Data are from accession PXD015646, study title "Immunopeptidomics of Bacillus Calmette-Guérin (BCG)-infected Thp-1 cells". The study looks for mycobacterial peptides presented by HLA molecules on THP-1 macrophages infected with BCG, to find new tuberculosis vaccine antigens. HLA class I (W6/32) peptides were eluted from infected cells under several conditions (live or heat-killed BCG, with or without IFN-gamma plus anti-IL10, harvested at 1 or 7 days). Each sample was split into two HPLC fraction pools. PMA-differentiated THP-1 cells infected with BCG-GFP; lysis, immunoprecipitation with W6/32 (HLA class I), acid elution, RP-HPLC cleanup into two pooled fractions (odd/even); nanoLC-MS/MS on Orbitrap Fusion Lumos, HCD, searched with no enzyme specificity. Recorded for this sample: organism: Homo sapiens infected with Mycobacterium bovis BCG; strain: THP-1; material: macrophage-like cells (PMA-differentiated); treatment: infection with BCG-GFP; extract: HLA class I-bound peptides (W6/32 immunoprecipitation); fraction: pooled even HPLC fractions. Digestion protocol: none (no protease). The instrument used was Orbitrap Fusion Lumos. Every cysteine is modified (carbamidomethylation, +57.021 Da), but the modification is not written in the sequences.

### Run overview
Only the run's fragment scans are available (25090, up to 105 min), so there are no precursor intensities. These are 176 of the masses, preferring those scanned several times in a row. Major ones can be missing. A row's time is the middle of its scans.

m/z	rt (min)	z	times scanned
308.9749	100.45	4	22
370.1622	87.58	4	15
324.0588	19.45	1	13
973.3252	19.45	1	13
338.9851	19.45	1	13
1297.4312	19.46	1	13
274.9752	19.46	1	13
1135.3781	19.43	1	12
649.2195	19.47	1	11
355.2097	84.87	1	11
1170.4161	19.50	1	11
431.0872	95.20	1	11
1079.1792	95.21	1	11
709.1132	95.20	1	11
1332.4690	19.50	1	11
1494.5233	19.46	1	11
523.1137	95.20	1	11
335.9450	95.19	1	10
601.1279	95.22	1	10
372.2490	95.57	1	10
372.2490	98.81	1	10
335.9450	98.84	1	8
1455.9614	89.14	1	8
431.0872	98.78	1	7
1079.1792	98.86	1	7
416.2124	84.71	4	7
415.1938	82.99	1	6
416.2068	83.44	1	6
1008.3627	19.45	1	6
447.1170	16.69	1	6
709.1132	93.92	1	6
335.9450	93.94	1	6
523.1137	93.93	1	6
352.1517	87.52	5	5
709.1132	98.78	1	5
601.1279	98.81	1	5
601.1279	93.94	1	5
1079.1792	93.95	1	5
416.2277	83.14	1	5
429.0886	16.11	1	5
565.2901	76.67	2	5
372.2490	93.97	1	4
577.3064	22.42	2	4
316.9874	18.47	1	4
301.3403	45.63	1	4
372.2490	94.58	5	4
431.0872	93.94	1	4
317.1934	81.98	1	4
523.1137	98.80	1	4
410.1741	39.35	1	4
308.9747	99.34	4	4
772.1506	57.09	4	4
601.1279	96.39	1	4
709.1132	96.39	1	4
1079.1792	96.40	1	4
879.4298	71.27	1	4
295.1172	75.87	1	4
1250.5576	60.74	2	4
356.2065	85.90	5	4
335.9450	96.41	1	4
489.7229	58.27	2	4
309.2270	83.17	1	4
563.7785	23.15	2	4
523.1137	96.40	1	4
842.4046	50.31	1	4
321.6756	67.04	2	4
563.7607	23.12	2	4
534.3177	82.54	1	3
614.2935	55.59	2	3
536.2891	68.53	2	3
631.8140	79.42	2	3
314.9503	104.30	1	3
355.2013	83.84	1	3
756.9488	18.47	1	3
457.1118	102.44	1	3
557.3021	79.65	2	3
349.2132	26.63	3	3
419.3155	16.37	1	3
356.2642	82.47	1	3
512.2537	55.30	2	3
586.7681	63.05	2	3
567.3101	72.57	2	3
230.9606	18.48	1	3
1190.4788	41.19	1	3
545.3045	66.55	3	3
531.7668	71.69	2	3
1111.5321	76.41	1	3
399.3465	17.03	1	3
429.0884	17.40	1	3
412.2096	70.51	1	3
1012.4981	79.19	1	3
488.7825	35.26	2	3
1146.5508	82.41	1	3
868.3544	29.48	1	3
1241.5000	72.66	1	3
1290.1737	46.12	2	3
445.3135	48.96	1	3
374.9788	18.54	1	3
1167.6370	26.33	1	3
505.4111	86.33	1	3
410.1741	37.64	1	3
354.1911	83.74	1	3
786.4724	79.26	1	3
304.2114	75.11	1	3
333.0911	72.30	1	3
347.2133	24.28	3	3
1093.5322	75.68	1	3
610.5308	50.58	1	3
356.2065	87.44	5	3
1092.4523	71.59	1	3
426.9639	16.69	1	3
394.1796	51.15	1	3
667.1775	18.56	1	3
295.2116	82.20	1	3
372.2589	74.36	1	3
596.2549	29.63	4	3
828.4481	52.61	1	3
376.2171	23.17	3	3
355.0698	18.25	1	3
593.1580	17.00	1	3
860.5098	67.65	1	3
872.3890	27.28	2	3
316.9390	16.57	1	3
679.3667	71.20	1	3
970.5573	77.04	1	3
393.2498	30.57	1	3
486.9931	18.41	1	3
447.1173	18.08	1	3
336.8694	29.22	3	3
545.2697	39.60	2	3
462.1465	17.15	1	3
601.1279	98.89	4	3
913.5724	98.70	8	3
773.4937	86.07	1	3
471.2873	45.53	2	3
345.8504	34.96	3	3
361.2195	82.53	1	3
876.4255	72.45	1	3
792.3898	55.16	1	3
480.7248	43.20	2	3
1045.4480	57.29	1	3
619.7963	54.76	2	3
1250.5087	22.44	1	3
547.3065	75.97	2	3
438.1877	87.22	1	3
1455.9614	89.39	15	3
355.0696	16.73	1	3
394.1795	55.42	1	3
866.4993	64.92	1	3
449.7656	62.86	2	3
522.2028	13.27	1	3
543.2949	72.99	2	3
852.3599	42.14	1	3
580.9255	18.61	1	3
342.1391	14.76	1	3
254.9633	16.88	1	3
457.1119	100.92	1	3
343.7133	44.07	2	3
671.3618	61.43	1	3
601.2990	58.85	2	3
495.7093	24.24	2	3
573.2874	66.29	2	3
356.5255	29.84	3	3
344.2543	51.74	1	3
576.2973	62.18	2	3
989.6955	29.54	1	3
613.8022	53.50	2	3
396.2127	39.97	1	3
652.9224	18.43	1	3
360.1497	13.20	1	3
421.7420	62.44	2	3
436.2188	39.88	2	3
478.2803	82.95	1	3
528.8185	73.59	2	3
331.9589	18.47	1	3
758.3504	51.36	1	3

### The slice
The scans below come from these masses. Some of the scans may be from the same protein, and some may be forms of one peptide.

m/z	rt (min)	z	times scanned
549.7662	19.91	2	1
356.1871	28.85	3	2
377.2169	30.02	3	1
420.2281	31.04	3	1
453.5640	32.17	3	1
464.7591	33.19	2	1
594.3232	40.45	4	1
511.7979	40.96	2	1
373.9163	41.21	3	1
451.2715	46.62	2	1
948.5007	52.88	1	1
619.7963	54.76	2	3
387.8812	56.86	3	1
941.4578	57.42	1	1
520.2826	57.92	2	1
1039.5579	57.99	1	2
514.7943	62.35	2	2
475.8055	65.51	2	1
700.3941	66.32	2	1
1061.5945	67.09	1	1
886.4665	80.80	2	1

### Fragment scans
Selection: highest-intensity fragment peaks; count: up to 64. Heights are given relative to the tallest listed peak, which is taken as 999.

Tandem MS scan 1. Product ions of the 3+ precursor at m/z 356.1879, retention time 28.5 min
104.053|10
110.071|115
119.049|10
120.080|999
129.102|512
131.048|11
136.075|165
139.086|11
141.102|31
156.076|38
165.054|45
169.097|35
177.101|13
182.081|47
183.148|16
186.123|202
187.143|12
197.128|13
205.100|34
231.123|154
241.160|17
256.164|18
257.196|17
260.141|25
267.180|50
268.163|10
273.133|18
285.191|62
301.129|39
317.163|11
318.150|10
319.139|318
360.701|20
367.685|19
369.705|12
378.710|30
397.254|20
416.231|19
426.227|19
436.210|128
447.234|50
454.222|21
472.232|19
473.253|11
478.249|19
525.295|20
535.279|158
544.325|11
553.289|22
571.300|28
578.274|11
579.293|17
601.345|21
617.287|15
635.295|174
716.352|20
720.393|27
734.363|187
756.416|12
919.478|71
Annotated peaks: 182.08 [y1 +Y]; 319.14 [y2 +H]; 447.23 [y3 +K]; 578.27 [y4 +M]; 635.30 [y5 +G]; 318.15 [y5++]; 734.36 [y6 +V]; 367.69 [y6++]; 919.48 [y8 +GK]; 301.13 [y2-H2O]; 177.10 [a2]; 186.12 [internal-GK]; 260.14 [internal-MK]; 285.19 [internal-GKV]; 317.16 [internal-GMK]; 416.23 [internal-KVGM]; 454.22 [internal-GMKH]; 104.05 [imm(M)]; 110.07 [imm(H)]; 120.08 [imm(F)]; 136.08 [imm(Y)]
Putative IDs:
1. FGKVGMKHY [99%]

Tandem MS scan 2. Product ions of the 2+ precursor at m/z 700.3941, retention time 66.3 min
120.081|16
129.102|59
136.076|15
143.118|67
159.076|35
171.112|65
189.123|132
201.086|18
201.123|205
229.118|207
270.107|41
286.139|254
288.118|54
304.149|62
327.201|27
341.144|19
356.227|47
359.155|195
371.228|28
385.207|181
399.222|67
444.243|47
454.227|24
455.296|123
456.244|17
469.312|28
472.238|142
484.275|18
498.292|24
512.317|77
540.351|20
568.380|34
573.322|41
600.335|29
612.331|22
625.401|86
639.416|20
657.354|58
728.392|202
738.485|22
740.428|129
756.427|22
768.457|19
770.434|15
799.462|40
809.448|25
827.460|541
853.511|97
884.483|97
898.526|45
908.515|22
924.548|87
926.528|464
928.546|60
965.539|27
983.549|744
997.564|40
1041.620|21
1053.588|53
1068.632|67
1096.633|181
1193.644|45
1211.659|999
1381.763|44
Annotated peaks: 189.12 [y2 +LG]; 304.15 [y3 +D]; 573.32 [y6 +VGI]; 928.55 [y10]; 1041.62 [y11 +I]; 159.08 [b2 +AS]; 288.12 [b3 +E]; 359.16 [b4 +A]; 472.24 [b5 +I]; 600.34 [b6 +K]; 657.35 [b7 +G]; 728.39 [b8 +A]; 827.46 [b9 +V]; 926.53 [b10 +V]; 983.55 [b11 +G]; 1096.63 [b12 +I]; 1211.66 [b13 +D]; 171.11 [y2-H2O]; 286.14 [y3-H2O]; 399.22 [y4-H2O]; 456.24 [y5-H2O]; 512.32 [y11-H2O++]; 270.11 [b3-H2O]; 341.14 [b4-H2O]; 454.23 [b5-H2O]; 809.45 [b9-H2O]; 908.52 [b10-H2O]; 965.54 [b11-H2O]; 1193.64 [b13-H2O]; 444.24 [a5]; 799.46 [a9]; 1068.63 [a12]; 201.09 [internal-EA]; 201.12 [internal-ID-CO]; 229.12 [internal-ID]; 327.20 [internal-GAVV]; 356.23 [internal-KGAV]; 385.21 [internal-VGID]
Putative IDs:
1. ASEAIKGAVVGIDLG [99%]

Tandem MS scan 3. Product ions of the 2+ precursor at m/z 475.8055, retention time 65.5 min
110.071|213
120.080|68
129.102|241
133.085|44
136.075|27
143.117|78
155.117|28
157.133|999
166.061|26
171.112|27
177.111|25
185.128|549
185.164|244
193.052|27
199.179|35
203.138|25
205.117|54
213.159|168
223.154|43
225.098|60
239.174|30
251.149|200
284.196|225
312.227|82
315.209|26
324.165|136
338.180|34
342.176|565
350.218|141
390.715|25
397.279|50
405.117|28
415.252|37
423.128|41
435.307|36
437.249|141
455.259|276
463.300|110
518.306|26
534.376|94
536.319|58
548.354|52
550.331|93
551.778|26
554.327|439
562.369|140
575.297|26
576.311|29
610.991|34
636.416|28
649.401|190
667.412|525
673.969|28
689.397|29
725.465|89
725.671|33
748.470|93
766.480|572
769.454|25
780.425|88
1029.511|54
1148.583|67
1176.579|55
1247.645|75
Annotated peaks: 205.12 [y2 +SV]; 342.18 [y3 +H]; 455.26 [y4 +L]; 554.33 [y5 +V]; 667.41 [y6 +L]; 766.48 [y7 +V]; 185.13 [b2 +AI]; 284.20 [b3 +V]; 397.28 [b4 +L]; 324.17 [y3-H2O]; 437.25 [y4-H2O]; 536.32 [y5-H2O]; 649.40 [y6-H2O]; 748.47 [y7-H2O]; 157.13 [a2]; 185.16 [internal-IV-CO]; 213.16 [internal-IV]; 223.15 [internal-LH-CO]; 225.10 [internal-HS]; 251.15 [internal-LH]; 312.23 [internal-VLV]; 338.18 [internal-LHS]; 350.22 [internal-VLH]; 463.30 [internal-LVLH]; 110.07 [imm(H)]
Putative IDs:
1. AIVLVLHSV [98%]

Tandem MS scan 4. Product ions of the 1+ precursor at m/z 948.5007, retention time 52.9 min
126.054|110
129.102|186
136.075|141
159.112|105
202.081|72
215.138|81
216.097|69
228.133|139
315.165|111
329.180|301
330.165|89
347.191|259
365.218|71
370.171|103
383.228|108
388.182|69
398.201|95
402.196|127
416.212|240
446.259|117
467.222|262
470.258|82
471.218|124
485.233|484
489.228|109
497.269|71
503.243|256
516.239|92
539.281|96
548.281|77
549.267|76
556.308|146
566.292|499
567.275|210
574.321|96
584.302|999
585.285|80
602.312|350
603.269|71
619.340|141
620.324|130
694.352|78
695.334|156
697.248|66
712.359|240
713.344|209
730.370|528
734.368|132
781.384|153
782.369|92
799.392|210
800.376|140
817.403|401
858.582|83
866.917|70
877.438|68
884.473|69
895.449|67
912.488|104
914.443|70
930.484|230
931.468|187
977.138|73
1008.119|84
Annotated peaks: 347.19 [y3 +QSI]; 446.26 [y4 +V]; 620.32 [y6 +SS]; 734.37 [y7 +N]; 215.14 [b2 +TL]; 329.18 [b3 +N]; 416.21 [b4 +S]; 503.24 [b5 +S]; 602.31 [b6 +V]; 730.37 [b7 +Q]; 817.40 [b8 +S]; 398.20 [b4-H2O]; 485.23 [b5-H2O]; 584.30 [b6-H2O]; 585.29 [b6-NH3]; 712.36 [b7-H2O]; 713.34 [b7-NH3]; 799.39 [b8-H2O]; 800.38 [b8-NH3]; 574.32 [a6]; 930.48 [prec-H2O]; 931.47 [prec-NH3]; 202.08 [internal-NS]; 216.10 [internal-QS]; 228.13 [internal-LN]; 315.17 [internal-LNS]; 388.18 [internal-NSSV]; 402.20 [internal-LNSS]
Putative IDs:
1. TLNSSVQSI [99%]

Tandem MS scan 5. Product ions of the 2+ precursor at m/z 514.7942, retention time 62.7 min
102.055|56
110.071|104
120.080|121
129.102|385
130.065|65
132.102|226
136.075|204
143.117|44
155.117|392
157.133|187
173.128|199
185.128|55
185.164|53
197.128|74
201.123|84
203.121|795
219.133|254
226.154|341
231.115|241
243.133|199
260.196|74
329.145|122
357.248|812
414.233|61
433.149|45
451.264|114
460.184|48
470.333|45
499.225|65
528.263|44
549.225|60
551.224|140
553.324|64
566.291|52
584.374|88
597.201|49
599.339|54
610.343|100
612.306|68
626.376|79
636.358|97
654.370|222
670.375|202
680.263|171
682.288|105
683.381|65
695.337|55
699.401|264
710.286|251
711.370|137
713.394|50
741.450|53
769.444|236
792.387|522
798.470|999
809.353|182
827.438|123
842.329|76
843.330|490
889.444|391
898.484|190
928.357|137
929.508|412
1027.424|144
Annotated peaks: 132.10 [y1 +L]; 260.20 [y2 +K]; 357.25 [y3 +P]; 470.33 [y4 +I]; 584.37 [y5 +N]; 699.40 [y6 +D]; 798.47 [y7 +V]; 929.51 [y8 +M]; 231.12 [b2 +VM]; 203.12 [a2]; 329.15 [internal-VDN]; 460.18 [internal-MVDN]
Putative IDs:
1. VMVDNIPKL [99%]

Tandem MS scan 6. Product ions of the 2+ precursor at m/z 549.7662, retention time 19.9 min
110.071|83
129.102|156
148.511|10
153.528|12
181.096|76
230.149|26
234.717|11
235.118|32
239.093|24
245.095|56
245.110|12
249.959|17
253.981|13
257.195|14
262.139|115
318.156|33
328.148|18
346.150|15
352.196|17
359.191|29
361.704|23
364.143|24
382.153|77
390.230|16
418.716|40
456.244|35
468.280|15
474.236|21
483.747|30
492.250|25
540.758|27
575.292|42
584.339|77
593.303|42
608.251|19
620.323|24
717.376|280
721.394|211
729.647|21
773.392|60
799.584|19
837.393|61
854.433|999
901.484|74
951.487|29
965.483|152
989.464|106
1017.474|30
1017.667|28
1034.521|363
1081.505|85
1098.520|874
Annotated peaks: 262.14 [y2 +KD]; 390.23 [y3 +K]; 620.32 [y5 +ET]; 717.38 [y6 +P]; 359.19 [y6++]; 854.43 [y7 +H]; 951.49 [y8 +P]; 245.10 [b2 +M[+15.9949]P]; 382.15 [b3 +H]; 608.25 [b5 +PE]; 837.39 [b7 +TK]; 965.48 [b8 +K]; 245.11 [y2-NH3]; 418.72 [y7-H2O++]; 181.10 [b2-CH4SO]; 318.16 [b3-CH4SO]; 364.14 [b3-H2O]; 346.15 [b6-H2O++]; 773.39 [b7-CH4SO]; 901.48 [b8-CH4SO]; 474.24 [b8-H2O++]; 540.76 [prec-H2O++]; 1098.52 [prec]; 230.15 [internal-TK]; 235.12 [internal-PH]; 257.20 [internal-KK]; 328.15 [internal-PET]; 456.24 [internal-PETK]; 584.34 [internal-PETKK]; 110.07 [imm(H)]
Putative IDs:
1. M[+15.9949]PHPETKKD [99%]

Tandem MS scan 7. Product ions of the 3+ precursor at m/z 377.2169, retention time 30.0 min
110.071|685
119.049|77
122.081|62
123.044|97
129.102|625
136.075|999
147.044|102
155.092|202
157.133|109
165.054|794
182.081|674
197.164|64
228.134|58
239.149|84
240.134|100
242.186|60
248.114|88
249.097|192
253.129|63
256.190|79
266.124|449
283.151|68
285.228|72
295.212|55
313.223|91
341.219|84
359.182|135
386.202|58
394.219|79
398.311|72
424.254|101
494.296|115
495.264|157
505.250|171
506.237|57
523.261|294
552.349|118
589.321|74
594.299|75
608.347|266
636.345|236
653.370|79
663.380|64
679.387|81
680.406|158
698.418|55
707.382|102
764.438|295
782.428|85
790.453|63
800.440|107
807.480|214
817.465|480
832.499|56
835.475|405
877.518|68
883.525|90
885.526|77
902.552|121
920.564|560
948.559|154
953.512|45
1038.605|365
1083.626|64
Annotated peaks: 182.08 [y1 +Y]; 494.30 [y4 +KAL]; 266.12 [b2 +HQ]; 394.22 [b3 +K]; 523.26 [b4 +E]; 636.35 [b5 +I]; 764.44 [b6 +K]; 835.48 [b7 +A]; 948.56 [b8 +L]; 248.11 [b2-H2O]; 249.10 [b2-NH3]; 505.25 [b4-H2O]; 506.24 [b4-NH3]; 253.13 [b4-H2O++]; 817.47 [b7-H2O]; 495.26 [a4]; 608.35 [a5]; 807.48 [a7]; 920.56 [a8]; 242.19 [internal-IK]; 313.22 [internal-IKA]; 386.20 [internal-QKE]; 110.07 [imm(H)]; 136.08 [imm(Y)]
Putative IDs:
1. HQKEIKALY [99%]

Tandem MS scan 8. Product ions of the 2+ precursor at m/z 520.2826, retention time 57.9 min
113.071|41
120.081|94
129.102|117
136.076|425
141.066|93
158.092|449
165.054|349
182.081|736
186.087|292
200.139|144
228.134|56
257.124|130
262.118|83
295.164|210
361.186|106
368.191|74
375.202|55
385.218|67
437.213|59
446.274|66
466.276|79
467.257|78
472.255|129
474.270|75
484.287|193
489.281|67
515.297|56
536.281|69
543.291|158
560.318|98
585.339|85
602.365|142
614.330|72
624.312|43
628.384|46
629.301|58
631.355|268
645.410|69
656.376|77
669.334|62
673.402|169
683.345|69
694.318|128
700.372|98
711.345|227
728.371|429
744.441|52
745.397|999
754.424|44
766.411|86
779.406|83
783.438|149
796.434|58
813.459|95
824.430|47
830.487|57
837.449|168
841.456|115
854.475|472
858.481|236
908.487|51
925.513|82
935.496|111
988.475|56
Annotated peaks: 182.08 [y1 +Y]; 295.16 [y2 +L]; 783.44 [y6]; 854.48 [y7 +A]; 925.51 [y8 +A]; 186.09 [b2 +NA]; 257.12 [b3 +A]; 385.22 [b4 +K]; 484.29 [b5 +V]; 631.36 [b6 +F]; 745.40 [b7 +N]; 858.48 [b8 +L]; 766.41 [y6-NH3]; 837.45 [y7-NH3]; 908.49 [y8-NH3]; 368.19 [b4-NH3]; 466.28 [b5-H2O]; 467.26 [b5-NH3]; 614.33 [b6-NH3]; 728.37 [b7-NH3]; 841.46 [b8-NH3]; 158.09 [a2]; 830.49 [a8]; 200.14 [internal-AK]; 228.13 [internal-NL]; 262.12 [internal-FN]; 361.19 [internal-VFN]; 375.20 [internal-FNL]; 446.27 [internal-AKVF]; 474.27 [internal-VFNL]; 489.28 [internal-KVFN]; 120.08 [imm(F)]; 136.08 [imm(Y)]
Putative IDs:
1. NAAKVFNLY [99%]

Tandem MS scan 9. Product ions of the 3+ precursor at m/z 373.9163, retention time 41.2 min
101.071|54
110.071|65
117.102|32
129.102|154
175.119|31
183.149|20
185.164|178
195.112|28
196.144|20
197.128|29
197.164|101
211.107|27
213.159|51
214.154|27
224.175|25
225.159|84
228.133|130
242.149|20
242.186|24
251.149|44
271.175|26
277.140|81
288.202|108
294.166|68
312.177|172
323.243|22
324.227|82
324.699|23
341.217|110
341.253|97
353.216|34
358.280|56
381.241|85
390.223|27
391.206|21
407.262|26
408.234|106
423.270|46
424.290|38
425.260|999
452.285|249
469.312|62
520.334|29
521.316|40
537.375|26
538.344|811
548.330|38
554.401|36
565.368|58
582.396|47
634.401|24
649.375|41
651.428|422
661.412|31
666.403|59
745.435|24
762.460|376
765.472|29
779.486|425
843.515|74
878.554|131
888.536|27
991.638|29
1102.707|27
Annotated peaks: 288.20 [y2 +RL]; 425.26 [y3 +H]; 538.34 [y4 +L]; 651.43 [y5 +I]; 779.49 [y6 +Q]; 878.55 [y7 +V]; 991.64 [y8 +L]; 242.19 [b2 +KL]; 341.25 [b3 +V]; 469.31 [b4 +Q]; 582.40 [b5 +I]; 271.18 [y2-NH3]; 408.23 [y3-NH3]; 520.33 [y4-H2O]; 521.32 [y4-NH3]; 634.40 [y5-NH3]; 762.46 [y6-NH3]; 224.18 [b2-H2O]; 225.16 [b2-NH3]; 323.24 [b3-H2O]; 324.23 [b3-NH3]; 452.29 [b4-NH3]; 565.37 [b5-NH3]; 554.40 [a5]; 185.16 [internal-LV-CO]; 213.16 [internal-LV]; 214.15 [internal-QI-CO]; 228.13 [internal-VQ]; 242.15 [internal-QI]; 251.15 [internal-LH]; 294.17 [internal-HR]; 341.22 [internal-LVQ]; 101.07 [imm(Q)]; 110.07 [imm(H)]
Putative IDs:
1. KLVQILHRL [99%]

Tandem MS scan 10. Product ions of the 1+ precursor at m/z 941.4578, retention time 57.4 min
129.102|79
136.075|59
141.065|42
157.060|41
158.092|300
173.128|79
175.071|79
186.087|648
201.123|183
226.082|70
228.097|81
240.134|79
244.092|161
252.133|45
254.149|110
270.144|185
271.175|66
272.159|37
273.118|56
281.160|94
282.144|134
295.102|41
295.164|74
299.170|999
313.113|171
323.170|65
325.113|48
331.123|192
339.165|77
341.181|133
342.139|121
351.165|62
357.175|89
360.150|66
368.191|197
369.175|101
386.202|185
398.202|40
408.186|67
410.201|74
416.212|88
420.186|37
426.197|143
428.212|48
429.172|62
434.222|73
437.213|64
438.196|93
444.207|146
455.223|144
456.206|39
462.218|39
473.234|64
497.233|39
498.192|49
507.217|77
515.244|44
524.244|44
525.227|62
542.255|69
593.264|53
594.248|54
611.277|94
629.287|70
Annotated peaks: 295.16 [y2 +LY]; 186.09 [b2 +NA]; 299.17 [b3 +I]; 386.20 [b4 +S]; 473.23 [b5 +S]; 368.19 [b4-H2O]; 369.18 [b4-NH3]; 455.22 [b5-H2O]; 456.21 [b5-NH3]; 542.26 [b6-H2O]; 629.29 [b7-H2O]; 158.09 [a2]; 271.18 [a3]; 157.06 [internal-SS-H2O]; 173.13 [internal-IS-CO]; 175.07 [internal-SS]; 201.12 [internal-IS]; 254.15 [internal-AIS-H2O]; 272.16 [internal-AIS]; 136.08 [imm(Y)]
Putative IDs:
1. NAISSSSLY [98%]

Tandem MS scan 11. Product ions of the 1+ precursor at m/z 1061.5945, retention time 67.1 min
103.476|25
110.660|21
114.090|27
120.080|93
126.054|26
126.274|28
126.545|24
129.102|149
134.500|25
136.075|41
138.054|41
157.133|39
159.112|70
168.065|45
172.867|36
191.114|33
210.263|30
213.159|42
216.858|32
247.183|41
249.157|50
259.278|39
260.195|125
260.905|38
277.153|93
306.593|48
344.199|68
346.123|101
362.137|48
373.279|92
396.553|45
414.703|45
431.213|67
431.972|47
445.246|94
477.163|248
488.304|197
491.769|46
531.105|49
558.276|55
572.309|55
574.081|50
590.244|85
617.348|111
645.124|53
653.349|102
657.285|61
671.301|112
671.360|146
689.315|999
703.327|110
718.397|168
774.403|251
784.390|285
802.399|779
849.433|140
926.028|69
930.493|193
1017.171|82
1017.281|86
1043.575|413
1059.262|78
Annotated peaks: 260.20 [y2 +KL]; 373.28 [y3 +I]; 488.30 [y4 +D]; 617.35 [y5 +E]; 718.40 [y6 +T]; 849.43 [y7 +M]; 213.16 [b2 +VL]; 344.20 [b3 +M]; 445.25 [b4 +T]; 689.32 [b6 +ED]; 802.40 [b7 +I]; 930.49 [b8 +K]; 114.09 [y1-H2O]; 671.30 [b6-H2O]; 784.39 [b7-H2O]; 774.40 [a7]; 1043.58 [prec-H2O]; 346.12 [internal-TED]; 362.14 [internal-MTE]; 477.16 [internal-MTED]
Putative IDs:
1. VLMTEDIKL [99%]

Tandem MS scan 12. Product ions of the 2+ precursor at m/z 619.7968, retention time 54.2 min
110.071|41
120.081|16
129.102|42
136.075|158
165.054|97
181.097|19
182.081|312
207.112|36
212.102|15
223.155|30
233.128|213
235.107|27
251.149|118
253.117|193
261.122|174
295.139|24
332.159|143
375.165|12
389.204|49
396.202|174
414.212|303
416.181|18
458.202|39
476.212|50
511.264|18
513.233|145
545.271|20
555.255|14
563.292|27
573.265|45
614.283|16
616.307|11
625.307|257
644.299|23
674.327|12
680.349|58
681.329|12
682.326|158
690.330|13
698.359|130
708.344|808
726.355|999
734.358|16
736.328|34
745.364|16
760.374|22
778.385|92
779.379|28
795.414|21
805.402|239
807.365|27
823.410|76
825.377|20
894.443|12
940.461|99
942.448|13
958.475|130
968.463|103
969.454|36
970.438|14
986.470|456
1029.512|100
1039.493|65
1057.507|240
Annotated peaks: 182.08 [y1 +Y]; 253.12 [y2 +A]; 416.18 [y3 +Y]; 513.23 [y4 +P]; 614.28 [y5 +T]; 825.38 [y7 +PN]; 251.15 [b2 +HL]; 414.21 [b3 +Y]; 511.26 [b4 +P]; 625.31 [b5 +N]; 726.36 [b6 +T]; 823.41 [b7 +P]; 986.47 [b8 +Y]; 1057.51 [b9 +A]; 235.11 [y2-H2O]; 807.37 [y7-H2O]; 396.20 [b3-H2O]; 708.34 [b6-H2O]; 805.40 [b7-H2O]; 968.46 [b8-H2O]; 1039.49 [b9-H2O]; 223.16 [a2]; 698.36 [a6]; 795.41 [a7]; 958.48 [a8]; 1029.51 [a9]; 212.10 [internal-PN]; 233.13 [internal-YP-CO]; 261.12 [internal-YP]; 332.16 [internal-PYA]; 375.17 [internal-YPN]; 476.21 [internal-YPNT]; 573.27 [internal-PNTPY]; 644.30 [internal-PNTPYA]; 110.07 [imm(H)]; 136.08 [imm(Y)]
Putative IDs:
1. HLYPNTPYAY [99%]

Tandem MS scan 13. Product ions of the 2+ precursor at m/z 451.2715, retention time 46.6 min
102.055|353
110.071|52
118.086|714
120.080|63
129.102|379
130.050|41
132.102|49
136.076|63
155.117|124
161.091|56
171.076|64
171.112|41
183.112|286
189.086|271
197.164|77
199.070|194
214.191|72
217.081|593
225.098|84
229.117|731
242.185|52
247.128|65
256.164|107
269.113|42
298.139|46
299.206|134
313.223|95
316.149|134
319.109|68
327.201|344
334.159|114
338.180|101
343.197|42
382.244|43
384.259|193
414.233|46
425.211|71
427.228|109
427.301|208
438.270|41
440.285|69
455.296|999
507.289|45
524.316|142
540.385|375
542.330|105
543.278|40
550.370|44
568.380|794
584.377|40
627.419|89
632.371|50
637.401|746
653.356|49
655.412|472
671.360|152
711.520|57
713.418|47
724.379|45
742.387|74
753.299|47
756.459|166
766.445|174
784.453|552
Annotated peaks: 118.09 [y1 +V]; 247.13 [y2 +E]; 334.16 [y3 +S]; 242.19 [b2 +KL]; 313.22 [b3 +A]; 384.26 [b4 +A]; 455.30 [b5 +A]; 568.38 [b6 +I]; 655.41 [b7 +S]; 784.45 [b8 +E]; 229.12 [y2-H2O]; 316.15 [y3-H2O]; 438.27 [b5-NH3]; 550.37 [b6-H2O]; 637.40 [b7-H2O]; 766.45 [b8-H2O]; 214.19 [a2]; 427.30 [a5]; 540.39 [a6]; 627.42 [a7]; 756.46 [a8]; 189.09 [internal-SE-CO]; 199.07 [internal-SE-H2O]; 217.08 [internal-SE]; 256.16 [internal-LAA]; 327.20 [internal-LAAA]; 343.20 [internal-AAIS]; 102.06 [imm(E)]
Putative IDs:
1. KLAAAISEV [99%]

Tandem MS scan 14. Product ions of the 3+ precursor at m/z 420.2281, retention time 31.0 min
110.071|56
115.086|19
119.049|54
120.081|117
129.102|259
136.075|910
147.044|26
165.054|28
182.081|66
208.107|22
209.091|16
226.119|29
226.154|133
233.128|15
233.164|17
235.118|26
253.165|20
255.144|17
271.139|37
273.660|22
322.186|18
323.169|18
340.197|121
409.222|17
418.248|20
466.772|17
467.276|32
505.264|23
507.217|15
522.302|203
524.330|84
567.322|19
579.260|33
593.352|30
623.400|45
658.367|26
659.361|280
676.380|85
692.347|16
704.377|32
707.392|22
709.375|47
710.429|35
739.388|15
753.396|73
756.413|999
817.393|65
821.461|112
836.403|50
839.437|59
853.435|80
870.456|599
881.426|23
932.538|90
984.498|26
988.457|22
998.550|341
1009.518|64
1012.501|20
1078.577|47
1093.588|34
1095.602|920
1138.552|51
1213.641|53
Annotated peaks: 182.08 [y1 +Y]; 409.22 [y3 +RA]; 522.30 [y4 +L]; 659.36 [y5 +H]; 756.41 [y6 +P]; 870.46 [y7 +N]; 998.55 [y8 +K]; 1095.60 [y9 +P]; 739.39 [y6-NH3]; 853.44 [y7-NH3]; 1078.58 [y9-NH3]; 233.13 [a2]; 226.15 [internal-PK]; 235.12 [internal-PH]; 340.20 [internal-PKN]; 110.07 [imm(H)]; 136.08 [imm(Y)]
Putative IDs:
1. YPKNPHLRAY [99%]

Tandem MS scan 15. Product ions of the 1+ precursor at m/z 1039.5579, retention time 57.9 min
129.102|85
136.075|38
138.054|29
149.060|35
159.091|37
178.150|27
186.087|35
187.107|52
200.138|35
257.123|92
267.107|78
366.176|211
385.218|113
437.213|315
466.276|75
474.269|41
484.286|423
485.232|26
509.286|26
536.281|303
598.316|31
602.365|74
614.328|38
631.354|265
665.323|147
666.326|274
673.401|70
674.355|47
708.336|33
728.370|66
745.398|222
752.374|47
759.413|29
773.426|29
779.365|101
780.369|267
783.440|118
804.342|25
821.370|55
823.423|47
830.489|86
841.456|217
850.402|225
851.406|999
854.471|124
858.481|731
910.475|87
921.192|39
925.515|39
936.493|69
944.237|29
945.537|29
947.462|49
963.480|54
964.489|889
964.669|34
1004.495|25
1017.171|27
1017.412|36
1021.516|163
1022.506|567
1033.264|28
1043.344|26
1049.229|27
The same neutral mass as scan 8, in a different charge state and at about the same time. The peaks in common include scan 8's b4, b5, b6, b7, b8, y6, y7 and y8.
Annotated peaks: 783.44 [y6]; 854.47 [y7 +A]; 925.52 [y8 +A]; 186.09 [b2 +NA]; 257.12 [b3 +A]; 385.22 [b4 +K]; 484.29 [b5 +V]; 631.35 [b6 +F]; 745.40 [b7 +N]; 858.48 [b8 +L]; 466.28 [b5-H2O]; 614.33 [b6-NH3]; 728.37 [b7-NH3]; 841.46 [b8-NH3]; 830.49 [a8]; 474.27 [internal-VFNL]; 136.08 [imm(Y)]
Putative IDs:
1. NAAKVFNLY [99%]

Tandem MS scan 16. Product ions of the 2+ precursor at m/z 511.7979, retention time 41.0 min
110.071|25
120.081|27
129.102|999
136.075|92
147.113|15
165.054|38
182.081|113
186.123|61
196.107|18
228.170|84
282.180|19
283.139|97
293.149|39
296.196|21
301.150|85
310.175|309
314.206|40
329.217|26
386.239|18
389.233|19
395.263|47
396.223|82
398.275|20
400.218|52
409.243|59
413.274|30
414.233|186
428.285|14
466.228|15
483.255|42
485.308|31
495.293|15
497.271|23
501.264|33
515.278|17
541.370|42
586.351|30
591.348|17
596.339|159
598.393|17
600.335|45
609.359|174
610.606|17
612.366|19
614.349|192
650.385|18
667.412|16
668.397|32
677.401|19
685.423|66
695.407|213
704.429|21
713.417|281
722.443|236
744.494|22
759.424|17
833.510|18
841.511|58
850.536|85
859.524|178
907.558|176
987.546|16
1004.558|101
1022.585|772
Annotated peaks: 182.08 [y1 +Y]; 310.18 [y2 +K]; 409.24 [y3 +V]; 609.36 [y5 +VT]; 722.44 [y6 +L]; 850.54 [y7 +K]; 907.56 [y8 +G]; 301.15 [b3 +DGK]; 414.23 [b4 +L]; 614.35 [b6 +VT]; 713.42 [b7 +V]; 841.51 [b8 +K]; 293.15 [y2-NH3]; 591.35 [y5-H2O]; 704.43 [y6-H2O]; 833.51 [y7-NH3]; 283.14 [b3-H2O]; 396.22 [b4-H2O]; 495.29 [b5-H2O]; 596.34 [b6-H2O]; 695.41 [b7-H2O]; 386.24 [a4]; 586.35 [a6]; 685.42 [a7]; 1022.59 [prec]; 186.12 [internal-GK]; 228.17 [internal-VK]; 296.20 [internal-LVT-H2O]; 314.21 [internal-LVT]; 329.22 [internal-TVK]; 398.28 [internal-GKLV]; 413.27 [internal-LVTV]; 428.29 [internal-VTVK]; 136.08 [imm(Y)]
Putative IDs:
1. DGKLVTVKY [98%]

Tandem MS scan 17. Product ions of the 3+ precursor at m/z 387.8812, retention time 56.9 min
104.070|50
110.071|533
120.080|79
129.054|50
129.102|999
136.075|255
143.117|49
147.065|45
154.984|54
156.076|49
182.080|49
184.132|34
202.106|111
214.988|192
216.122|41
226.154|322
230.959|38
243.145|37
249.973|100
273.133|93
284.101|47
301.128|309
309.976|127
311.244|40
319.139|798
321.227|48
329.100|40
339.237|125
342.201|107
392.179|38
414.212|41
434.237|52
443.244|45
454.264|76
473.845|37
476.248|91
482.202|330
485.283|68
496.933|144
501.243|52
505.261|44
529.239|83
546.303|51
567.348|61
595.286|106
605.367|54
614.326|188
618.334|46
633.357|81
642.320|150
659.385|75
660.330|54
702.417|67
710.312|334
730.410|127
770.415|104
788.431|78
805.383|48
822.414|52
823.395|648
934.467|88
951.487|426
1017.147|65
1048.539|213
Annotated peaks: 182.08 [y1 +Y]; 319.14 [y2 +H]; 482.20 [y3 +Y]; 595.29 [y4 +I]; 710.31 [y5 +D]; 823.40 [y6 +I]; 951.49 [y7 +K]; 476.25 [y7++]; 1048.54 [y8 +P]; 339.24 [b3 +IPK]; 567.35 [b5 +ID]; 301.13 [y2-H2O]; 805.38 [y6-H2O]; 934.47 [y7-NH3]; 321.23 [b3-H2O]; 311.24 [a3]; 226.15 [internal-PK]; 342.20 [internal-IDI]; 392.18 [internal-DIY]; 414.21 [internal-IYH]; 454.26 [internal-PKID]; 505.26 [internal-IDIY]; 529.24 [internal-DIYH]; 730.41 [internal-PKIDIY]; 110.07 [imm(H)]; 136.08 [imm(Y)]
Putative IDs:
1. IPKIDIYHY [99%]

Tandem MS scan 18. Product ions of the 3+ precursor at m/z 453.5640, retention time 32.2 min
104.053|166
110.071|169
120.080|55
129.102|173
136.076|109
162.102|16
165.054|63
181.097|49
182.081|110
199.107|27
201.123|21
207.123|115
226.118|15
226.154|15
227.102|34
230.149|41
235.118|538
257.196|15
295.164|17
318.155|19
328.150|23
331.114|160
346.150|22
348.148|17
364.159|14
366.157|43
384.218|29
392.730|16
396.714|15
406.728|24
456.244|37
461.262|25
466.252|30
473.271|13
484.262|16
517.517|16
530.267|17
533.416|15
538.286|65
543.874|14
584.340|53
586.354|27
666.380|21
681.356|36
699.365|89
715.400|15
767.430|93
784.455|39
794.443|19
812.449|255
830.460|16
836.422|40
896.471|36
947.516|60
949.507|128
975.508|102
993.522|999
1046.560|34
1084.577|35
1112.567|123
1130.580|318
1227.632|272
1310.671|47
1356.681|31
Annotated peaks: 182.08 [y1 +Y]; 295.16 [y2 +L]; 538.29 [y4 +KD]; 666.38 [y5 +K]; 767.43 [y6 +T]; 384.22 [y6++]; 896.47 [y7 +E]; 993.52 [y8 +P]; 1130.58 [y9 +H]; 1227.63 [y10 +P]; 366.16 [b3 +MPH]; 975.51 [y8-H2O]; 1112.57 [y9-H2O]; 348.15 [b3-H2O]; 199.11 [internal-PE-CO]; 207.12 [internal-PH-CO]; 227.10 [internal-PE]; 230.15 [internal-TK]; 235.12 [internal-PH]; 257.20 [internal-KK]; 328.15 [internal-PET]; 346.15 [internal-HPE-H2O]; 364.16 [internal-HPE]; 456.24 [internal-PETK]; 473.27 [internal-TKKD]; 584.34 [internal-PETKK]; 699.37 [internal-PETKKD]; 104.05 [imm(M)]; 110.07 [imm(H)]; 136.08 [imm(Y)]
Putative IDs:
1. MPHPETKKDLY [99%]

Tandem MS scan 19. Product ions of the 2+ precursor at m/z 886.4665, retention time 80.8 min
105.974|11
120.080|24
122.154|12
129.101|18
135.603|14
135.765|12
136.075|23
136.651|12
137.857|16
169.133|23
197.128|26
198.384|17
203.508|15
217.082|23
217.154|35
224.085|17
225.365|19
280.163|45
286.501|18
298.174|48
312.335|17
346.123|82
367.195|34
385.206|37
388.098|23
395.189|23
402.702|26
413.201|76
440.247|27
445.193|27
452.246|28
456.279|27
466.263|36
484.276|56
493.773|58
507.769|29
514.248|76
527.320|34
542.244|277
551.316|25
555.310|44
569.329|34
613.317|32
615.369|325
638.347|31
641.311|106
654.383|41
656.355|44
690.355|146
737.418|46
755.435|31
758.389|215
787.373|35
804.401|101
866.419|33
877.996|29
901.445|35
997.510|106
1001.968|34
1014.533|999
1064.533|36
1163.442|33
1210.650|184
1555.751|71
Annotated peaks: 217.15 [y2 +VV]; 758.39 [y7]; 690.36 [b8]; 804.40 [b9 +N]; 901.45 [b10 +P]; 1014.53 [b11 +I]; 1210.65 [b13 +PV]; 1555.75 [b16 +TDE]; 787.37 [b9-NH3]; 997.51 [b11-NH3]; 169.13 [internal-PV-CO]; 197.13 [internal-PV]; 217.08 [internal-TD]; 280.16 [internal-PVT-H2O]; 298.17 [internal-PVT]; 346.12 [internal-TDE]; 413.20 [internal-PVTD]; 445.19 [internal-VTDE]; 542.24 [internal-PVTDE]; 641.31 [internal-PVTDEV]
Putative IDs:
1. GPPGGPQVNPIPVTDEVV [90%]

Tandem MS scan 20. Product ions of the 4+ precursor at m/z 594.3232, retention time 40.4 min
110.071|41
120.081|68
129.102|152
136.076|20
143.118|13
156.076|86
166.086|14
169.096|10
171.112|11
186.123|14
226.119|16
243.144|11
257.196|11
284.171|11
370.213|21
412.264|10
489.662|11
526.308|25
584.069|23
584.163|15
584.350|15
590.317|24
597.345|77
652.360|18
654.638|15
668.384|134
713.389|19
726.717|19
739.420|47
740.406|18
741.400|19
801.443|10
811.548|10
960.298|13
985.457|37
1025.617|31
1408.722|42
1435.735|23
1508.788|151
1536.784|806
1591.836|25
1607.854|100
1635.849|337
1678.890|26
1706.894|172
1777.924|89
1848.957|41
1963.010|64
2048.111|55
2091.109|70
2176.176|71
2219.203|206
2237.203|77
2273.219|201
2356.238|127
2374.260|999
Annotated peaks: 156.08 [y1 +H]; 284.17 [y2 +K]; 412.26 [y3 +K]; 526.31 [y4 +N]; 597.35 [y5 +A]; 668.38 [y6 +A]; 739.42 [y7 +A]; 370.21 [y7++]; 2048.11 [y19]; 2176.18 [y20 +Q]; 2273.22 [y21 +P]; 1408.72 [b13]; 1536.78 [b14 +Q]; 1635.85 [b15 +V]; 1706.89 [b16 +A]; 1777.92 [b17 +A]; 1848.96 [b18 +A]; 1963.01 [b19 +N]; 2091.11 [b20 +K]; 2219.20 [b21 +K]; 740.41 [b21+++]; 171.11 [a2]; 1508.79 [a14]; 1607.85 [a15]; 1678.89 [a16]; 2374.26 [prec]; 226.12 [internal-PQ]; 243.14 [internal-NK]; 257.20 [internal-KK]; 110.07 [imm(H)]
Putative IDs:
1. TPQGQRDLDRIAGQVAAANKKH [99%]

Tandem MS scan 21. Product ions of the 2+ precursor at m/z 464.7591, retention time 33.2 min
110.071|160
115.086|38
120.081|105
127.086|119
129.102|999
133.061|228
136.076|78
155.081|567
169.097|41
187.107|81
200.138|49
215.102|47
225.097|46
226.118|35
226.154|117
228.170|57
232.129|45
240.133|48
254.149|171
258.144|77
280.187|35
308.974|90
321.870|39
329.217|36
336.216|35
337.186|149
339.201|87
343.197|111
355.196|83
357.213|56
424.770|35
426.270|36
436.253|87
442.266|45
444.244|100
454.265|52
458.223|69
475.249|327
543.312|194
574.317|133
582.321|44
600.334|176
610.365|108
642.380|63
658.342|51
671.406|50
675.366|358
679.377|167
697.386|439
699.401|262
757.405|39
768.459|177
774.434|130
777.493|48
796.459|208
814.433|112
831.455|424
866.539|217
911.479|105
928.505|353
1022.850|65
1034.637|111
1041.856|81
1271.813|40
Annotated peaks: 133.06 [y1 +N]; 232.13 [y2 +V]; 475.25 [y4 +KD]; 574.32 [y5 +V]; 675.37 [y6 +T]; 774.43 [y7 +V]; 831.46 [y8 +G]; 155.08 [b2 +PG]; 254.15 [b3 +V]; 355.20 [b4 +T]; 454.27 [b5 +V]; 697.39 [b7 +KD]; 796.46 [b8 +V]; 215.10 [y2-NH3]; 458.22 [y4-NH3]; 658.34 [y6-NH3]; 757.41 [y7-NH3]; 814.43 [y8-NH3]; 337.19 [b4-H2O]; 436.25 [b5-H2O]; 679.38 [b7-H2O]; 127.09 [a2]; 226.15 [a3]; 426.27 [a5]; 768.46 [a8]; 928.51 [prec]; 228.17 [internal-VK]; 240.13 [internal-GVT-H2O]; 258.14 [internal-GVT]; 329.22 [internal-TVK]; 343.20 [internal-VKD]; 357.21 [internal-GVTV]; 442.27 [internal-VKDV]; 444.24 [internal-TVKD]
Putative IDs:
1. PGVTVKDVN [99%]

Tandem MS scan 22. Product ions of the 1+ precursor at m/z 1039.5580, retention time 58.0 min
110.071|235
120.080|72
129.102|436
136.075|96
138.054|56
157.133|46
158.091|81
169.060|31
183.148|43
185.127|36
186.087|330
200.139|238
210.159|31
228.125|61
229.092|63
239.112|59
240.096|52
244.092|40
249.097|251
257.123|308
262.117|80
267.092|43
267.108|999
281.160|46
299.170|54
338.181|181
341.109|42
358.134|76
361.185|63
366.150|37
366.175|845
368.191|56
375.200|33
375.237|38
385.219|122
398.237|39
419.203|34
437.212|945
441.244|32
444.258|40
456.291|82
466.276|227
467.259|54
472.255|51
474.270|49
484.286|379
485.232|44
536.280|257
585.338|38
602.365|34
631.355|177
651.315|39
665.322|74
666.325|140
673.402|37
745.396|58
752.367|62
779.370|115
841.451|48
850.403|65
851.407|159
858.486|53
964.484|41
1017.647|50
Same neutral mass as scan 8, in a different charge state and at about the same time. The peaks in common include that scan's b2, b3, b4, b5, b6, b7 and b8.
Annotated peaks: 186.09 [b2 +NA]; 257.12 [b3 +A]; 385.22 [b4 +K]; 484.29 [b5 +V]; 631.36 [b6 +F]; 745.40 [b7 +N]; 858.49 [b8 +L]; 368.19 [b4-NH3]; 466.28 [b5-H2O]; 467.26 [b5-NH3]; 841.45 [b8-NH3]; 158.09 [a2]; 456.29 [a5]; 361.19 [internal-VFN]; 375.20 [internal-FNL]; 375.24 [internal-KVF]; 474.27 [internal-VFNL]; 120.08 [imm(F)]; 136.08 [imm(Y)]
Putative IDs:
1. NAAKVFNLY [99%]

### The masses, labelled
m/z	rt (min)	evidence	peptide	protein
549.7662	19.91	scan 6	M[+15.9949]PHPETKKD	PAPSS2
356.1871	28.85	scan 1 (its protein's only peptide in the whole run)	FGKVGMKHY	RPL27A (rests on one peptide)
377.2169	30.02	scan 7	HQKEIKALY	CLIP1
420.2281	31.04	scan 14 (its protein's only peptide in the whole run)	YPKNPHLRAY	SNAP29 (rests on one peptide)
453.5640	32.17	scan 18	MPHPETKKDLY	PAPSS2
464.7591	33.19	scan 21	PGVTVKDVN	RPS19
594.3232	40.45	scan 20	TPQGQRDLDRIAGQVAAANKKH	RPS19
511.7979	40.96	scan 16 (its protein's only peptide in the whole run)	DGKLVTVKY	LEMD3 (rests on one peptide)
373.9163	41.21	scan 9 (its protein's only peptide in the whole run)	KLVQILHRL	RAP1GDS1 (rests on one peptide)
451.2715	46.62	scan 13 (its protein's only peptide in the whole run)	KLAAAISEV	CAST (rests on one peptide)
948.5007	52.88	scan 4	TLNSSVQSI	ELF1
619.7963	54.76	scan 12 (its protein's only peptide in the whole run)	HLYPNTPYAY	APEX1 (rests on one peptide)
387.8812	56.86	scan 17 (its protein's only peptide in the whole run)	IPKIDIYHY	AGO2 (rests on one peptide)
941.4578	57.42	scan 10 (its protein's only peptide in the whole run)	NAISSSSLY	CRTC1 (rests on one peptide)
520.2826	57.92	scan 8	NAAKVFNLY	DPYSL2
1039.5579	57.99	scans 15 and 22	NAAKVFNLY	DPYSL2
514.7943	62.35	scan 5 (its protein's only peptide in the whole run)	VMVDNIPKL	EXOC6B (rests on one peptide)
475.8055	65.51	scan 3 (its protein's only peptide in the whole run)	AIVLVLHSV	UBL7 (rests on one peptide)
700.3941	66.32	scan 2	ASEAIKGAVVGIDLG	HSPA9
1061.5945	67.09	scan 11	VLMTEDIKL	EIF4G1
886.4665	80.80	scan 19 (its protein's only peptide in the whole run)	GPPGGPQVNPIPVTDEVV	CYBA (rests on one peptide)

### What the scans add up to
- Scans 6 and 18: 2 peptides of Bifunctional 3'-phosphoadenosine 5'-phosphosulfate synthase 2 (PAPSS2, O95340, Homo sapiens). These scans cover residues 517-527 of its 614 residues.
- Scans 20 and 21: 2 peptides of Small ribosomal subunit protein eS19 (RPS19, P39019, Homo sapiens). These scans cover residues 2-10 and 124-145 of its 145 residues.